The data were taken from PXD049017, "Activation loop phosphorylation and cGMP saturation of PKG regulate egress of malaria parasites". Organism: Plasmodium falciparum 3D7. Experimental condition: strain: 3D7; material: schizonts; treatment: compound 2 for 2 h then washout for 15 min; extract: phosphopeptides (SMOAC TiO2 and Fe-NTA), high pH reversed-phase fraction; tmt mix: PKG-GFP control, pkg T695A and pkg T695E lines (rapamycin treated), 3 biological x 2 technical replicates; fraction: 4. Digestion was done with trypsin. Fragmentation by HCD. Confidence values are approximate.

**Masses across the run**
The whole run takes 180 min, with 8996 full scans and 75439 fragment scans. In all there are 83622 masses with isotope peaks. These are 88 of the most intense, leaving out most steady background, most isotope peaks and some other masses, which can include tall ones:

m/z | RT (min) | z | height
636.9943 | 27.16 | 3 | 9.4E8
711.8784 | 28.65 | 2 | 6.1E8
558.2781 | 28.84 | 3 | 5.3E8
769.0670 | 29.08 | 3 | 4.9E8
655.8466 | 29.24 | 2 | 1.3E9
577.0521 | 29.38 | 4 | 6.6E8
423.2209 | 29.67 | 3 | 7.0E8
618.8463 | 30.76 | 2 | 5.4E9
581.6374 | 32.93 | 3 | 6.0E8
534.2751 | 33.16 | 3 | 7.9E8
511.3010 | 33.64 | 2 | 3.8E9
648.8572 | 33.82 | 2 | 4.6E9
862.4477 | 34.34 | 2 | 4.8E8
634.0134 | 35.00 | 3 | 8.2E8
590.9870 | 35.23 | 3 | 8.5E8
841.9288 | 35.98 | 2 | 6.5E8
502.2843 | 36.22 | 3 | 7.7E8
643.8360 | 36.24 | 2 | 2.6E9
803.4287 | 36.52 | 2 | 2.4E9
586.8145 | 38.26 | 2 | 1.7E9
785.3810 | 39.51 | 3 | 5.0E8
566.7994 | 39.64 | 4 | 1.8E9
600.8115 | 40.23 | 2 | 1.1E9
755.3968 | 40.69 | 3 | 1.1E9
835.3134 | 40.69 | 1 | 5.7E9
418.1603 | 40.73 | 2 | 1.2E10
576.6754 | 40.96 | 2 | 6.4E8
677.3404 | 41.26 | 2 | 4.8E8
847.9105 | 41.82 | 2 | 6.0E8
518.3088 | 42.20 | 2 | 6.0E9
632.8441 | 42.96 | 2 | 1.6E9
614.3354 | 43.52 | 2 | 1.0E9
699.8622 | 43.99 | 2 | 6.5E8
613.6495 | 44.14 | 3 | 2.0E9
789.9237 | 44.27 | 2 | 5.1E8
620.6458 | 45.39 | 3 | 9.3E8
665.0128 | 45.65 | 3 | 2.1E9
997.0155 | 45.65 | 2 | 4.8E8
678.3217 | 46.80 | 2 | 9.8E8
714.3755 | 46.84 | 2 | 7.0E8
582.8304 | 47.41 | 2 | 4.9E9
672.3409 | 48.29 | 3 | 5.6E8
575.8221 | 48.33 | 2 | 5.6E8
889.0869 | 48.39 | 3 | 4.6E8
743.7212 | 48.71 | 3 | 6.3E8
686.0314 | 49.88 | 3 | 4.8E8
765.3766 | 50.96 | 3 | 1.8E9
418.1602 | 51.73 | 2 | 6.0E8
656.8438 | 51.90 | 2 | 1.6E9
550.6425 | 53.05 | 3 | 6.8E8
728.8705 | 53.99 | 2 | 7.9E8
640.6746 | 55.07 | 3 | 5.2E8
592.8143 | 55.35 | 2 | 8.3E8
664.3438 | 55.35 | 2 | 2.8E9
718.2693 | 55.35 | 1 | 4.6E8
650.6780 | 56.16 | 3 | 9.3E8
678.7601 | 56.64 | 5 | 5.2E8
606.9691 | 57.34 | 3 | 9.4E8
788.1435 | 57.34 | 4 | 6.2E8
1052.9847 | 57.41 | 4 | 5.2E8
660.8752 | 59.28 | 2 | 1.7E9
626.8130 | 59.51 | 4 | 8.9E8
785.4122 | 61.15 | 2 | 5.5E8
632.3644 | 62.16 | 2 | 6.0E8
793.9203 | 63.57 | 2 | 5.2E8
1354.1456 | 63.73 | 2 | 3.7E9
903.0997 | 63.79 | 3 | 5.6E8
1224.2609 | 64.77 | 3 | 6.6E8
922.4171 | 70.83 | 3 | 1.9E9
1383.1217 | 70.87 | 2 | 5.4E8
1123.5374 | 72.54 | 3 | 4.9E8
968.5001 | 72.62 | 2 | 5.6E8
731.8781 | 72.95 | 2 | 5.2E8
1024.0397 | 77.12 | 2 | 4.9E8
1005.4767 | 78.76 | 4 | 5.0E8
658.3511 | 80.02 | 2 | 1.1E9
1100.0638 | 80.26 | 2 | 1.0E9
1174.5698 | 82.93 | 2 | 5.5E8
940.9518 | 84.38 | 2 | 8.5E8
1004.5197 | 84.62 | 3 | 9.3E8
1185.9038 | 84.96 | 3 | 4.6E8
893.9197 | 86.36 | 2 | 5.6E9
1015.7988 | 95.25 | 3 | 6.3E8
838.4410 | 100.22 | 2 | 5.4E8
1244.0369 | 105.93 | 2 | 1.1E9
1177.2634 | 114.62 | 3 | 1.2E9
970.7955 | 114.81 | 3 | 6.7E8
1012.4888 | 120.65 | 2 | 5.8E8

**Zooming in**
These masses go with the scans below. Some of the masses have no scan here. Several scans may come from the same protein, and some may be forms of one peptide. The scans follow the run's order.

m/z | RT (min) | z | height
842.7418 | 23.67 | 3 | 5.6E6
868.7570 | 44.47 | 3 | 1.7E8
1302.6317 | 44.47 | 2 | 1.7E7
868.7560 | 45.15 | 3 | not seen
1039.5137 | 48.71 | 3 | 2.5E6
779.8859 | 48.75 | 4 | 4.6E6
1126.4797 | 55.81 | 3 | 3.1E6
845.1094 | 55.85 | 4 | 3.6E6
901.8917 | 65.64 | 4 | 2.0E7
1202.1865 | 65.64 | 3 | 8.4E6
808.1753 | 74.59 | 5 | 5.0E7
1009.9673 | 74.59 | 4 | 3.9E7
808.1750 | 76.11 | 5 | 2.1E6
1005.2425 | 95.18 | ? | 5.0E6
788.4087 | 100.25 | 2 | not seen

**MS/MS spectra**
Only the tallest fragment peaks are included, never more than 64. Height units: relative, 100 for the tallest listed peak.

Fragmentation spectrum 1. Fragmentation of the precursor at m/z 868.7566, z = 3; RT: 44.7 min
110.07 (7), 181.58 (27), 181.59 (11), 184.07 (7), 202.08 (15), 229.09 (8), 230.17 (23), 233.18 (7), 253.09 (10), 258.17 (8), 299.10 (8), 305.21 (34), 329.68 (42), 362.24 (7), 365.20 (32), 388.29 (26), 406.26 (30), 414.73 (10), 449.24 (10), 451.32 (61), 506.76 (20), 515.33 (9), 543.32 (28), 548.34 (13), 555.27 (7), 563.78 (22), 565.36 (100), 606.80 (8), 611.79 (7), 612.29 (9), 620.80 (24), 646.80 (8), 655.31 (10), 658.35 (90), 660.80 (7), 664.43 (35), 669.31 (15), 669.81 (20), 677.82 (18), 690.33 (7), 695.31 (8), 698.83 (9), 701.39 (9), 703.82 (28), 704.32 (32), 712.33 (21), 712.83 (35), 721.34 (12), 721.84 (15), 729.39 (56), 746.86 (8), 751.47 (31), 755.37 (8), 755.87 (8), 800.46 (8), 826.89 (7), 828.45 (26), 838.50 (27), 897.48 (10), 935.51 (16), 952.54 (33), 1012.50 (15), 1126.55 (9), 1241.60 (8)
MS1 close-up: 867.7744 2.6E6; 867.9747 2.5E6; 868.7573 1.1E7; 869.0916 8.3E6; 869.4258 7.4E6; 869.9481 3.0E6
Assignment: [TMTpro]-THDAVS[Phospho]DNNNSINSSVNK[TMTpro], probability 0.99
From: phosphatidate phosphatase (PF3D7_0303200, O77317)
Labelled peaks: immonium H = 110.07, int NS-H2O = 184.07, int NS = 202.08, int NN = 229.09, int HD = 253.09, tag ion = 305.21, b3^2 = 329.68, b4^2 = 365.20, b1 = 406.26, b5^2 = 414.73, b6-H3PO4^2 = 449.24, y1 = 451.32, b7-H3PO4^2 = 506.76, a2 = 515.33, b2 = 543.32, y2-NH3 = 548.34, b8-H3PO4^2 = 563.78, y2 = 565.36, b9-H3PO4^2 = 620.80, b3 = 658.35, y3 = 664.43, b10-H3PO4^2 = 677.82, a4 = 701.39, b11-H3PO4^2 = 721.34, b11-H3PO4^2 isotope = 721.84, b4 = 729.39, y4 = 751.47, a5 = 800.46, b5 = 828.45, y5 = 838.50, b6-H3PO4 = 897.48, y6-NH3 = 935.51, y6 = 952.54, b7-H3PO4 = 1012.50, b8-H3PO4 = 1126.55

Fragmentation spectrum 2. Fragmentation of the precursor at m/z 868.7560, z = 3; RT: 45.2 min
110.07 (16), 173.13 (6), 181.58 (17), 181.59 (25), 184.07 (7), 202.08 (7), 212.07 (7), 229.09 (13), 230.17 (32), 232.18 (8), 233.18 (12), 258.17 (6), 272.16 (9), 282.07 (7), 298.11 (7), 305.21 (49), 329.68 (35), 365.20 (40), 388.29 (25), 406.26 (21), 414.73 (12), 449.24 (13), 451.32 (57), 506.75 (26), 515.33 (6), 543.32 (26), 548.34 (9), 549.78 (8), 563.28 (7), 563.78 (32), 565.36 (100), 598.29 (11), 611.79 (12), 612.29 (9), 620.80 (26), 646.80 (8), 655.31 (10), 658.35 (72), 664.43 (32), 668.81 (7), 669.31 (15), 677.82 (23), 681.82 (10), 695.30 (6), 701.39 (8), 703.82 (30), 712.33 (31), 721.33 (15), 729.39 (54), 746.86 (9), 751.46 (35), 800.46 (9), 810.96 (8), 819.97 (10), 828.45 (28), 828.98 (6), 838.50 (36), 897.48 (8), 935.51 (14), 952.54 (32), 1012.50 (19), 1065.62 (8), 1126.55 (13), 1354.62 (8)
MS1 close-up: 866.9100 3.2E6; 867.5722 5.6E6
Same precursor as scan 1 and at about the same time. Shared peaks include scan 1's b5, b5^2, y1, y2, y3, y4, y5 and y6.
Assignment: [TMTpro]-THDAVS[Phospho]DNNNSINSSVNK[TMTpro], probability 0.99
From: phosphatidate phosphatase (PF3D7_0303200, O77317)
Labelled peaks: immonium H = 110.07, int NS-H2O = 184.07, int NS = 202.08, int NN = 229.09, b2^2 = 272.16, tag ion = 305.21, b3^2 = 329.68, b4^2 = 365.20, b1 = 406.26, b5^2 = 414.73, b6-H3PO4^2 = 449.24, y1 = 451.32, b7-H3PO4^2 = 506.75, a2 = 515.33, b2 = 543.32, y2-NH3 = 548.34, b8-H3PO4^2 = 563.78, y2 = 565.36, b9-H3PO4^2 = 620.80, b3 = 658.35, y3 = 664.43, b10-H3PO4^2 = 677.82, a4 = 701.39, b11-H3PO4^2 = 721.33, b4 = 729.39, y4 = 751.46, a5 = 800.46, b5 = 828.45, y5 = 838.50, b6-H3PO4 = 897.48, y6-NH3 = 935.51, y6 = 952.54, b7-H3PO4 = 1012.50, y7 = 1065.62, b8-H3PO4 = 1126.55, b10-H3PO4 = 1354.62

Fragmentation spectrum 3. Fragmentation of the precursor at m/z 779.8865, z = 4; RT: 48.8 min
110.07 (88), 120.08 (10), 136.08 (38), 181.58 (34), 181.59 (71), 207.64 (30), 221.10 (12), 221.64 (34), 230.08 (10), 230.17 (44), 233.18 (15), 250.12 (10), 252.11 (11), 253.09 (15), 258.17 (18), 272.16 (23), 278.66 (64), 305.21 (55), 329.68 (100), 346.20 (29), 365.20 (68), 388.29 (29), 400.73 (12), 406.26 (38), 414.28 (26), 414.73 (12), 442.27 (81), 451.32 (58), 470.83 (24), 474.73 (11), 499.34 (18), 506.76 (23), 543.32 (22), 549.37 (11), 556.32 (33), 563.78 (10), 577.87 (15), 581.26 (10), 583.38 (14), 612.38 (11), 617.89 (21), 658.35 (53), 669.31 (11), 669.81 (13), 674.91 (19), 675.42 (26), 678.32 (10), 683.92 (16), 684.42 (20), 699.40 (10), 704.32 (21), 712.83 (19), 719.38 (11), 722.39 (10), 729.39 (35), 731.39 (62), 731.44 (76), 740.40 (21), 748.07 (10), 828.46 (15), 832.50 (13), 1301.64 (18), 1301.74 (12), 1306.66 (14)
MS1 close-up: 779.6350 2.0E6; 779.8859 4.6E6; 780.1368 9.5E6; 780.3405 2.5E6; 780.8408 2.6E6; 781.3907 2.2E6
Against scan 1, this peptide measures about 512.27 Da heavier. Recurring here: that scan's b2, b3, b3^2, b4, b4^2, b5, b5^2 and y1.
Assignment: [TMTpro]-THDAVS[Phospho]DNNNSINSS[Phospho]VNK[TMTpro]K[TMTpro], probability 0.80; alternatively [TMTpro]-THDAVS[Phospho]DNNNSINS[Phospho]SVNK[TMTpro]K[TMTpro], probability 0.15
These differ only in where the modification sits.
From: phosphatidate phosphatase (PF3D7_0303200, O77317)
Labelled peaks for the leading candidate: immonium H = 110.07, b2^2 = 272.16, tag ion = 305.21, b3^2 = 329.68, b4^2 = 365.20, b1 = 406.26, b5^2 = 414.73, y1 = 451.32, y3^2 = 499.34, b7-H3PO4^2 = 506.76, b2 = 543.32, b8-H3PO4^2 = 563.78, y5-H3PO4^2 = 583.38, b3 = 658.35, y7-H3PO4^2 = 683.92, y7-H3PO4^2 isotope = 684.42, b4 = 729.39, b5 = 828.46

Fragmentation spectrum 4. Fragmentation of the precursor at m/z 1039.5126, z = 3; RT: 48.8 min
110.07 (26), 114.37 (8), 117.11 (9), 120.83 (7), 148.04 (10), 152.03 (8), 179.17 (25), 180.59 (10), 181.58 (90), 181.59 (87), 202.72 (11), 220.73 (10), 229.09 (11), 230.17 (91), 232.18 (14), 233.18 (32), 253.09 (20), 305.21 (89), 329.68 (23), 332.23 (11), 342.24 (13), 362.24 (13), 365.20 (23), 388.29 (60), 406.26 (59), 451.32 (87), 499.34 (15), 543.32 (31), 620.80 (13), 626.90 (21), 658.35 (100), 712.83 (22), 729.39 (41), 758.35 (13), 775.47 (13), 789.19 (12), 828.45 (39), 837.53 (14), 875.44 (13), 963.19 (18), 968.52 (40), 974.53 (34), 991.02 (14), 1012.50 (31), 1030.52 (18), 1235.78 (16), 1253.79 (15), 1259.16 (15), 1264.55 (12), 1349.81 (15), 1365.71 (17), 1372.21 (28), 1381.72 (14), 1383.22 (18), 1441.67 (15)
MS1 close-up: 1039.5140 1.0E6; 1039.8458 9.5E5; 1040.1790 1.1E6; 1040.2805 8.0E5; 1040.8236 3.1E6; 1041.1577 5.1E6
Assignment: [TMTpro]-THDAVSDNNNS[Phospho]INSS[Phospho]VNK[TMTpro]K[TMTpro], probability 0.35; alternatively [TMTpro]-THDAVSDNNNS[Phospho]INS[Phospho]SVNK[TMTpro]K[TMTpro], probability 0.25; alternatively [TMTpro]-THDAVS[Phospho]DNNNSINSS[Phospho]VNK[TMTpro]K[TMTpro], probability 0.15; alternatively [TMTpro]-THDAVS[Phospho]DNNNSINS[Phospho]SVNK[TMTpro]K[TMTpro], probability 0.10
These differ only in where the modification sits.
From: phosphatidate phosphatase (PF3D7_0303200, O77317)
Labelled peaks for the leading candidate: immonium H = 110.07, tag ion = 305.21, b3^2 = 329.68, b4^2 = 365.20, b1 = 406.26, y1 = 451.32, y3^2 = 499.34, b2 = 543.32, b9-H2O^2 = 620.80, y6-H3PO4^2 = 626.90, b3 = 658.35, b4 = 729.39, b5 = 828.45, b7-H2O = 1012.50, b7 = 1030.52, b11-H3PO4 = 1441.67

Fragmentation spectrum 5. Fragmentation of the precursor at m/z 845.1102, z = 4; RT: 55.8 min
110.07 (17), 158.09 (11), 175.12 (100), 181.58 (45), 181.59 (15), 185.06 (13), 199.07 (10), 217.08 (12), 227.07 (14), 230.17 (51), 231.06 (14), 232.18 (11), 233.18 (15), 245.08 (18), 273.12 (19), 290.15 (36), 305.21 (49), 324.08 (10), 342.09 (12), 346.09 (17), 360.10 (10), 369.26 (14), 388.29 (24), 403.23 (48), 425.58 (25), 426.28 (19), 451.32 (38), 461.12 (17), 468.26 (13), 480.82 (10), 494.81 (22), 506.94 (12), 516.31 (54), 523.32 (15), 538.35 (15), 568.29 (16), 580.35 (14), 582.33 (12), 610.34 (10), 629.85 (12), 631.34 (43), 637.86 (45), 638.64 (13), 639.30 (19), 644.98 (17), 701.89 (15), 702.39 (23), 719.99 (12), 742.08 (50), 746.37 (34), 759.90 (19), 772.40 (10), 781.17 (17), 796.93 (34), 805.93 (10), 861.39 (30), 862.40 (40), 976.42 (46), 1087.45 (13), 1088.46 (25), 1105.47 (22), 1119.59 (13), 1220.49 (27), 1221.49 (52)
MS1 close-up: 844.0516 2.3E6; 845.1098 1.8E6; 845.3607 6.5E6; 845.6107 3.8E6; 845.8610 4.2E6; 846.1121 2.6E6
Assignment: [TMTpro]-K[TMTpro]NHGNDQDS[Phospho]DNDEDEDDDDIIDR, probability 0.99
From: phosphatidate phosphatase (PF3D7_0303200, O77317)
Labelled peaks: immonium H = 110.07, y1-NH3 = 158.09, y1 = 175.12, int DE-CO = 217.08, int DE-H2O = 227.07, int DD = 231.06, int DE = 245.08, y2-NH3 = 273.12, y2 = 290.15, tag ion = 305.21, int DED-H2O = 342.09, int DDD = 346.09, int DED = 360.10, b1^2 = 369.26, y3 = 403.23, b6^3 = 425.58, b2^2 = 426.28, int DDDD = 461.12, b7^3 = 468.26, b3^2 = 494.81, y4 = 516.31, b4^2 = 523.32, b5^2 = 580.35, y5 = 631.34, b6^2 = 637.86, b7^2 = 701.89, b7^2 isotope = 702.39, y6 = 746.37, y7 = 861.39, y8 = 976.42, y9-H2O = 1087.45, y9 = 1105.47, y10 = 1220.49

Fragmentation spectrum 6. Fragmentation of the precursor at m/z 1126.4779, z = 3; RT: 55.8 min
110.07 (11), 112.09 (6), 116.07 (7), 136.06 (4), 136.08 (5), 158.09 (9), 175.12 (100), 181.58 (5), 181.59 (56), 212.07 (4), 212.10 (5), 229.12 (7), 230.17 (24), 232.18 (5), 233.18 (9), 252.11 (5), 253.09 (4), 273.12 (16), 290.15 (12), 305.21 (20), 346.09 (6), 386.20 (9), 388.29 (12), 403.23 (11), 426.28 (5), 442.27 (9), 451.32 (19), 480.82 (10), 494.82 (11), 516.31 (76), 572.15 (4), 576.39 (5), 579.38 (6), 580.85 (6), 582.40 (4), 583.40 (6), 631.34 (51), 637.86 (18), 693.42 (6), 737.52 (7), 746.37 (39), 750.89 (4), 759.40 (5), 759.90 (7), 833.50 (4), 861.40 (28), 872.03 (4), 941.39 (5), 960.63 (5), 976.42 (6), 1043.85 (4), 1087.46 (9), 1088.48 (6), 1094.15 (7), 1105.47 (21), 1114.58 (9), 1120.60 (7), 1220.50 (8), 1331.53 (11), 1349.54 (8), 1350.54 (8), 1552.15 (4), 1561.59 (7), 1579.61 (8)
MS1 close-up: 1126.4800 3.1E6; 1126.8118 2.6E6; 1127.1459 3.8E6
The same neutral mass as scan 5, at another charge and at about the same time. The peaks in common include that scan's y3, y4, y5, y6, y7, y8, y9 and y10.
Assignment: [TMTpro]-K[TMTpro]NHGNDQDS[Phospho]DNDEDEDDDDIIDR, probability 0.99
From: phosphatidate phosphatase (PF3D7_0303200, O77317)
Labelled peaks: immonium H = 110.07, immonium R-NH3 = 112.09, y1-NH3 = 158.09, y1 = 175.12, int DI = 229.12, int NH = 252.11, y2-NH3 = 273.12, y2 = 290.15, tag ion = 305.21, int DDD = 346.09, y3-NH3 = 386.20, y3 = 403.23, b2^2 = 426.28, b3^2 = 494.82, y4 = 516.31, y5 = 631.34, b6^2 = 637.86, b1 = 737.52, y6 = 746.37, b8-NH3^2 = 750.89, b8^2 = 759.40, b8^2 isotope = 759.90, y7 = 861.40, a3 = 960.63, y8 = 976.42, y17-NH3^2 = 1043.85, y9-H2O = 1087.46, y9 = 1105.47, y10 = 1220.50, y11-H2O = 1331.53, y11 = 1349.54, y11 isotope = 1350.54

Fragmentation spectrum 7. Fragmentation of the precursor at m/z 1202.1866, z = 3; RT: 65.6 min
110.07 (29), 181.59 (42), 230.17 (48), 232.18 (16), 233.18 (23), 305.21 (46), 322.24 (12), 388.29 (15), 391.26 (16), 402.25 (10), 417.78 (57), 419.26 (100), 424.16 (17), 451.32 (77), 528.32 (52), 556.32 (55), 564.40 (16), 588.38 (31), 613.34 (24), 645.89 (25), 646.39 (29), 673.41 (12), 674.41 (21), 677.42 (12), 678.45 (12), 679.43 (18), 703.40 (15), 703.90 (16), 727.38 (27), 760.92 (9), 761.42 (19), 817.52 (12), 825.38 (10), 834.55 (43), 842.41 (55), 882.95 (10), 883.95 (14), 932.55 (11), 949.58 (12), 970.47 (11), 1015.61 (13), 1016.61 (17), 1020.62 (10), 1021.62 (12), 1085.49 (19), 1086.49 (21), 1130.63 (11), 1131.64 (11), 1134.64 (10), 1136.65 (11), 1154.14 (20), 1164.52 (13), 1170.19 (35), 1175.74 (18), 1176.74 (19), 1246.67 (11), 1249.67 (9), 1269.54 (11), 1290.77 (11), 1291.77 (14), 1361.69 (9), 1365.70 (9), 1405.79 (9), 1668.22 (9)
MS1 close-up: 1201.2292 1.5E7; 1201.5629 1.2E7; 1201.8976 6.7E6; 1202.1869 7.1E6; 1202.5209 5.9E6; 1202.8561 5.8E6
Assignment: [TMTpro]-NHGNDQDS[Phospho]DNDEDEDDDDIIDRNIK[TMTpro], probability 0.99
From: phosphatidate phosphatase (PF3D7_0303200, O77317)
Labelled peaks: immonium H = 110.07, tag ion = 305.21, a1 = 391.26, y4^2 = 417.78, b1 = 419.26, int HGND = 424.16, y1 = 451.32, a2 = 528.32, b2 = 556.32, y2 = 564.40, y7^2 = 588.38, b3 = 613.34, y8^2 = 645.89, y8^2 isotope = 646.39, y3 = 678.45, y9^2 = 703.40, y9^2 isotope = 703.90, b4 = 727.38, y10^2 = 760.92, y4-NH3 = 817.52, b5-NH3 = 825.38, y4 = 834.55, b5 = 842.41, y12^2 = 882.95, y5-NH3 = 932.55, y5 = 949.58, b6 = 970.47, b7 = 1085.49, b7 isotope = 1086.49, y7 = 1175.74, y7 isotope = 1176.74, b9-H3PO4 = 1269.54, y8 = 1290.77, y8 isotope = 1291.77, y9 = 1405.79

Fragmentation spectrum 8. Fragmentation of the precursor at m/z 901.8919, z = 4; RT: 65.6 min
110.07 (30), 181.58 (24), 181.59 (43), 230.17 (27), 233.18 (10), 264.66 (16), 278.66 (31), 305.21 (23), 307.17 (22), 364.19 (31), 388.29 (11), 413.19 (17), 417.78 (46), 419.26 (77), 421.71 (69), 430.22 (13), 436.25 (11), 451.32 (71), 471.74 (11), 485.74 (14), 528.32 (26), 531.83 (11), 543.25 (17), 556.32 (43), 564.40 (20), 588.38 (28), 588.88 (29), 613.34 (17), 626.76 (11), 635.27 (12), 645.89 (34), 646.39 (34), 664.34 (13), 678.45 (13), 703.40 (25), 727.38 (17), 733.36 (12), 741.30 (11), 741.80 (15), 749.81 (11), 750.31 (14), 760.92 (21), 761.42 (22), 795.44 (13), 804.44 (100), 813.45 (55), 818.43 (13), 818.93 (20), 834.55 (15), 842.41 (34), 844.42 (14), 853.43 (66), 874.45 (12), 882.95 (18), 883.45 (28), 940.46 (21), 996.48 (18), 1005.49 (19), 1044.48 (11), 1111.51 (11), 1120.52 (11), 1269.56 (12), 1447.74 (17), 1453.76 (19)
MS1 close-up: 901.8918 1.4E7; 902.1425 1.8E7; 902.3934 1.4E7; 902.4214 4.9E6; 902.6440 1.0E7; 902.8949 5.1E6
The same neutral mass as scan 7, at another charge and at about the same time. Recurring here: that scan's y3, y4, y4^2, y7^2, y8^2, y9^2, y10^2 and y12^2.
Assignment: [TMTpro]-NHGNDQDS[Phospho]DNDEDEDDDDIIDRNIK[TMTpro], probability 0.99
From: phosphatidate phosphatase (PF3D7_0303200, O77317)
Labelled peaks: immonium H = 110.07, b2^2 = 278.66, tag ion = 305.21, b3^2 = 307.17, b4^2 = 364.19, b5-NH3^2 = 413.19, y4^2 = 417.78, b1 = 419.26, b5^2 = 421.71, y1 = 451.32, b6^2 = 485.74, a2 = 528.32, y6^2 = 531.83, b7^2 = 543.25, b2 = 556.32, y2 = 564.40, y7^2 = 588.38, y7^2 isotope = 588.88, b3 = 613.34, b9-H3PO4^2 = 635.27, y8^2 = 645.89, y8^2 isotope = 646.39, y3 = 678.45, y9^2 = 703.40, b4 = 727.38, b11-H3PO4^2 = 749.81, b11-H3PO4^2 isotope = 750.31, y10^2 = 760.92, y10^2 isotope = 761.42, y11^2 = 818.43, y11^2 isotope = 818.93, y4 = 834.55, b5 = 842.41, y12^2 = 882.95, y12^2 isotope = 883.45, y13^2 = 940.46, y14-NH3^2 = 996.48

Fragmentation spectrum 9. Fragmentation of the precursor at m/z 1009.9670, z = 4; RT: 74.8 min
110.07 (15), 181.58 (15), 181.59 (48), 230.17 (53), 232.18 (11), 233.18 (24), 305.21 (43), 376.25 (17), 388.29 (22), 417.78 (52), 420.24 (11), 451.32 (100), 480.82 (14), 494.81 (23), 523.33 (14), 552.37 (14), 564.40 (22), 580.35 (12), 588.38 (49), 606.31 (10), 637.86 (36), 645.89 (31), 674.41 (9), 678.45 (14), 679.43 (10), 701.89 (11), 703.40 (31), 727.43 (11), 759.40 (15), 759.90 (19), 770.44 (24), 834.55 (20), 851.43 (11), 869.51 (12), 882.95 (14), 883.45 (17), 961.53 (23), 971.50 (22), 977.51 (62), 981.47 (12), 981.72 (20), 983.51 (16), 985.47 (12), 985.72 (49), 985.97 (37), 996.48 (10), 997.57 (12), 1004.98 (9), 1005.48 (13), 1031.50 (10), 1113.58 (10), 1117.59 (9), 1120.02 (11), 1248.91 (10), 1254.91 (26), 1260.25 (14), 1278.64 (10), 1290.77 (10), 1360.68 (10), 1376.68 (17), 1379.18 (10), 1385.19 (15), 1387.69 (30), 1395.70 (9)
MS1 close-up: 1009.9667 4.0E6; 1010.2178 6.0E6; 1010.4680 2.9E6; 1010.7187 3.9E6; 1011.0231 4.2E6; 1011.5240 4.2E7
Relative to scan 8, this peptide measures about 432.30 Da heavier. The peaks in common include scan 8's y2, y3, y4, y4^2, y7^2, y8^2, y9^2 and y12^2. Moved by the same mass, divided by the ion's charge: scan 8's b2^2 to 494.81 (b3^2 here), b3^2 to 523.33 (b4^2 here), b4^2 to 580.35 (b5^2 here), b5^2 to 637.86 (b6^2 here), b6^2 to 701.89 (b7^2 here).
Assignment: [TMTpro]-K[TMTpro]NHGNDQDS[Phospho]DNDEDEDDDDIIDRNIK[TMTpro], probability 0.99
From: phosphatidate phosphatase (PF3D7_0303200, O77317)
Labelled peaks: immonium H = 110.07, tag ion = 305.21, y4^2 = 417.78, y1 = 451.32, b3^2 = 494.81, b4^2 = 523.33, y2 = 564.40, b5^2 = 580.35, y7^2 = 588.38, b6^2 = 637.86, y8^2 = 645.89, y3 = 678.45, b7^2 = 701.89, y9^2 = 703.40, b8^2 = 759.40, b8^2 isotope = 759.90, y4 = 834.55, b10-H3PO4^2 = 851.43, y12^2 = 882.95, y12^2 isotope = 883.45, precursor-H3PO4^4 = 985.47, precursor-H3PO4^4 isotope = 985.72, precursor-H3PO4^4 2nd isotope = 985.97, y14-NH3^2 = 996.48, y14^2 = 1004.98, y14^2 isotope = 1005.48, y8 = 1290.77

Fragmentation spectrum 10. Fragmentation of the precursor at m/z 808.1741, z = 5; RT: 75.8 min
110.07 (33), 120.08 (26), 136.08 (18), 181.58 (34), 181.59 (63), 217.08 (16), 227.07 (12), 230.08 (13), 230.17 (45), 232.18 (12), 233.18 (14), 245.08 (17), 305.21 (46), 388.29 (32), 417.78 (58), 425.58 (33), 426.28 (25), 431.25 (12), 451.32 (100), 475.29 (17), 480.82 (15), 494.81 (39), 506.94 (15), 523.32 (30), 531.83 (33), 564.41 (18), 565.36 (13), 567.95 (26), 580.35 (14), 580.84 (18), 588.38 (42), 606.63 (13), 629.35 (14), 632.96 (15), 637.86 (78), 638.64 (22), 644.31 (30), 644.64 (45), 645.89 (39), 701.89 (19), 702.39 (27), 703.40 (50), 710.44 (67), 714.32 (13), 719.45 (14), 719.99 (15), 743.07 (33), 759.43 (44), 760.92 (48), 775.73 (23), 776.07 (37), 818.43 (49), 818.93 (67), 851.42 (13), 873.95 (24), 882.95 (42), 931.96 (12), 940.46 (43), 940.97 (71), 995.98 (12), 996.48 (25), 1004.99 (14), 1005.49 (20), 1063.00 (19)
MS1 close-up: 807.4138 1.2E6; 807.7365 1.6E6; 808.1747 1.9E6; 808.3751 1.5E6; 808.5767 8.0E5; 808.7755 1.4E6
Same neutral mass as scan 9, in a different charge state. The peaks in common include that scan's y1, y2, y4^2, y7^2, y8^2, y9^2, y12^2 and y14^2.
Assignment: [TMTpro]-K[TMTpro]NHGNDQDS[Phospho]DNDEDEDDDDIIDRNIK[TMTpro], probability 0.98
From: phosphatidate phosphatase (PF3D7_0303200, O77317)
Labelled peaks: immonium H = 110.07, int DE-CO = 217.08, int DE-H2O = 227.07, int ND = 230.08, int DE = 245.08, tag ion = 305.21, y4^2 = 417.78, b6^3 = 425.58, b2^2 = 426.28, y1 = 451.32, y5^2 = 475.29, b3^2 = 494.81, b4^2 = 523.32, y6^2 = 531.83, y2 = 564.41, b5^2 = 580.35, y7^2 = 588.38, b6-NH3^2 = 629.35, b6^2 = 637.86, y8^2 = 645.89, b7^2 = 701.89, b7^2 isotope = 702.39, y9^2 = 703.40, y10^2 = 760.92, y11^2 = 818.43, y11^2 isotope = 818.93, b10-H3PO4^2 = 851.42, y12-H2O^2 = 873.95, y12^2 = 882.95, y13-NH3^2 = 931.96, y13^2 = 940.46, y13^2 isotope = 940.97, y14-H2O^2 = 995.98, y14-H2O^2 isotope = 996.48, y14^2 = 1004.99, y14^2 isotope = 1005.49

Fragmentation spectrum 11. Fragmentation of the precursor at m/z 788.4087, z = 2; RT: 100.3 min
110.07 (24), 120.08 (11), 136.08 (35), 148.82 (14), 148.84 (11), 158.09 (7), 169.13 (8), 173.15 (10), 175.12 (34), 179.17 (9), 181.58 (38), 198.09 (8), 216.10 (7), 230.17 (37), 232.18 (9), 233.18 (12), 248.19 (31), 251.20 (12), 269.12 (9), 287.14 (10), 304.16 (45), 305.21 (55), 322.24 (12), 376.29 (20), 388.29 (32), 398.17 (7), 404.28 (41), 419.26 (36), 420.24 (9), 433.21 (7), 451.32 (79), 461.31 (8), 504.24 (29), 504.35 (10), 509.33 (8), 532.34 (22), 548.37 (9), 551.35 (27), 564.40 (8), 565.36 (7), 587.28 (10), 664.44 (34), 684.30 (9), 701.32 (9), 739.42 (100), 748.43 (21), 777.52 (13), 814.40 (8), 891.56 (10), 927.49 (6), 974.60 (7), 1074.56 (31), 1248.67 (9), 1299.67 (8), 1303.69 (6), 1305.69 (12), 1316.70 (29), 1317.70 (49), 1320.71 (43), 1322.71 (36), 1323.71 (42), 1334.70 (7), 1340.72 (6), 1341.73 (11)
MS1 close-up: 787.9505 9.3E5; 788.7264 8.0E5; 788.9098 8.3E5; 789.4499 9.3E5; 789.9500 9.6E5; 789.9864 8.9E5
Assignment: [TMTpro]-VFLINT[Phospho]AEER, probability 0.99
From: phosphatidate phosphatase (PF3D7_0303200, O77317)
Labelled peaks: immonium F = 120.08, y1-NH3 = 158.09, y1 = 175.12, y2-NH3 = 287.14, y2 = 304.16, tag ion = 305.21, a1 = 376.29, b1 = 404.28, y3 = 433.21, y4 = 504.24, b2 = 551.35, y5-H3PO4 = 587.28, b3 = 664.44, y6-H3PO4 = 701.32, precursor-H3PO4^2 = 739.42, b4 = 777.52, y7-H3PO4 = 814.40, b5 = 891.56, y8-H3PO4 = 927.49, b6-H3PO4 = 974.60, y9-H3PO4 = 1074.56

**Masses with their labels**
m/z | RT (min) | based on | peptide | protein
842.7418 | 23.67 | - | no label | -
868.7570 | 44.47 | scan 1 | [TMTpro]-THDAVS[Phospho]DNNNSINSSVNK[TMTpro] | phosphatidate phosphatase (O77317)
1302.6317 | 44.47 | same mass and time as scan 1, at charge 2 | [TMTpro]-THDAVS[Phospho]DNNNSINSSVNK[TMTpro] | phosphatidate phosphatase (O77317)
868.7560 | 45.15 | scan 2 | [TMTpro]-THDAVS[Phospho]DNNNSINSSVNK[TMTpro] | phosphatidate phosphatase (O77317)
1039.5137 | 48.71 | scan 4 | [TMTpro]-THDAVSDNNNS[Phospho]INSS[Phospho]VNK[TMTpro]K[TMTpro] (site uncertain) | phosphatidate phosphatase (O77317)
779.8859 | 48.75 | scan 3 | [TMTpro]-THDAVS[Phospho]DNNNSINSS[Phospho]VNK[TMTpro]K[TMTpro] (site uncertain) | phosphatidate phosphatase (O77317)
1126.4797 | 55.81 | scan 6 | [TMTpro]-K[TMTpro]NHGNDQDS[Phospho]DNDEDEDDDDIIDR | phosphatidate phosphatase (O77317)
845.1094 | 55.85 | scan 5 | [TMTpro]-K[TMTpro]NHGNDQDS[Phospho]DNDEDEDDDDIIDR | phosphatidate phosphatase (O77317)
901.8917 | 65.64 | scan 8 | [TMTpro]-NHGNDQDS[Phospho]DNDEDEDDDDIIDRNIK[TMTpro] | phosphatidate phosphatase (O77317)
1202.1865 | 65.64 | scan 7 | [TMTpro]-NHGNDQDS[Phospho]DNDEDEDDDDIIDRNIK[TMTpro] | phosphatidate phosphatase (O77317)
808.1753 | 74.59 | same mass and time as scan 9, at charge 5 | [TMTpro]-K[TMTpro]NHGNDQDS[Phospho]DNDEDEDDDDIIDRNIK[TMTpro] | phosphatidate phosphatase (O77317)
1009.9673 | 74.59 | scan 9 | [TMTpro]-K[TMTpro]NHGNDQDS[Phospho]DNDEDEDDDDIIDRNIK[TMTpro] | phosphatidate phosphatase (O77317)
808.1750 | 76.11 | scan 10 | [TMTpro]-K[TMTpro]NHGNDQDS[Phospho]DNDEDEDDDDIIDRNIK[TMTpro] | phosphatidate phosphatase (O77317)
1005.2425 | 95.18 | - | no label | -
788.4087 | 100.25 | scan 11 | [TMTpro]-VFLINT[Phospho]AEER | phosphatidate phosphatase (O77317)

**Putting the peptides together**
- Scans 1, 2, 3, 4, 5, 6, 7, 8, 9, 10 and 11: 6 peptides of phosphatidate phosphatase (PF3D7_0303200, O77317). These scans cover residues 146-155, 201-226 and 259-277 of its 1162 residues.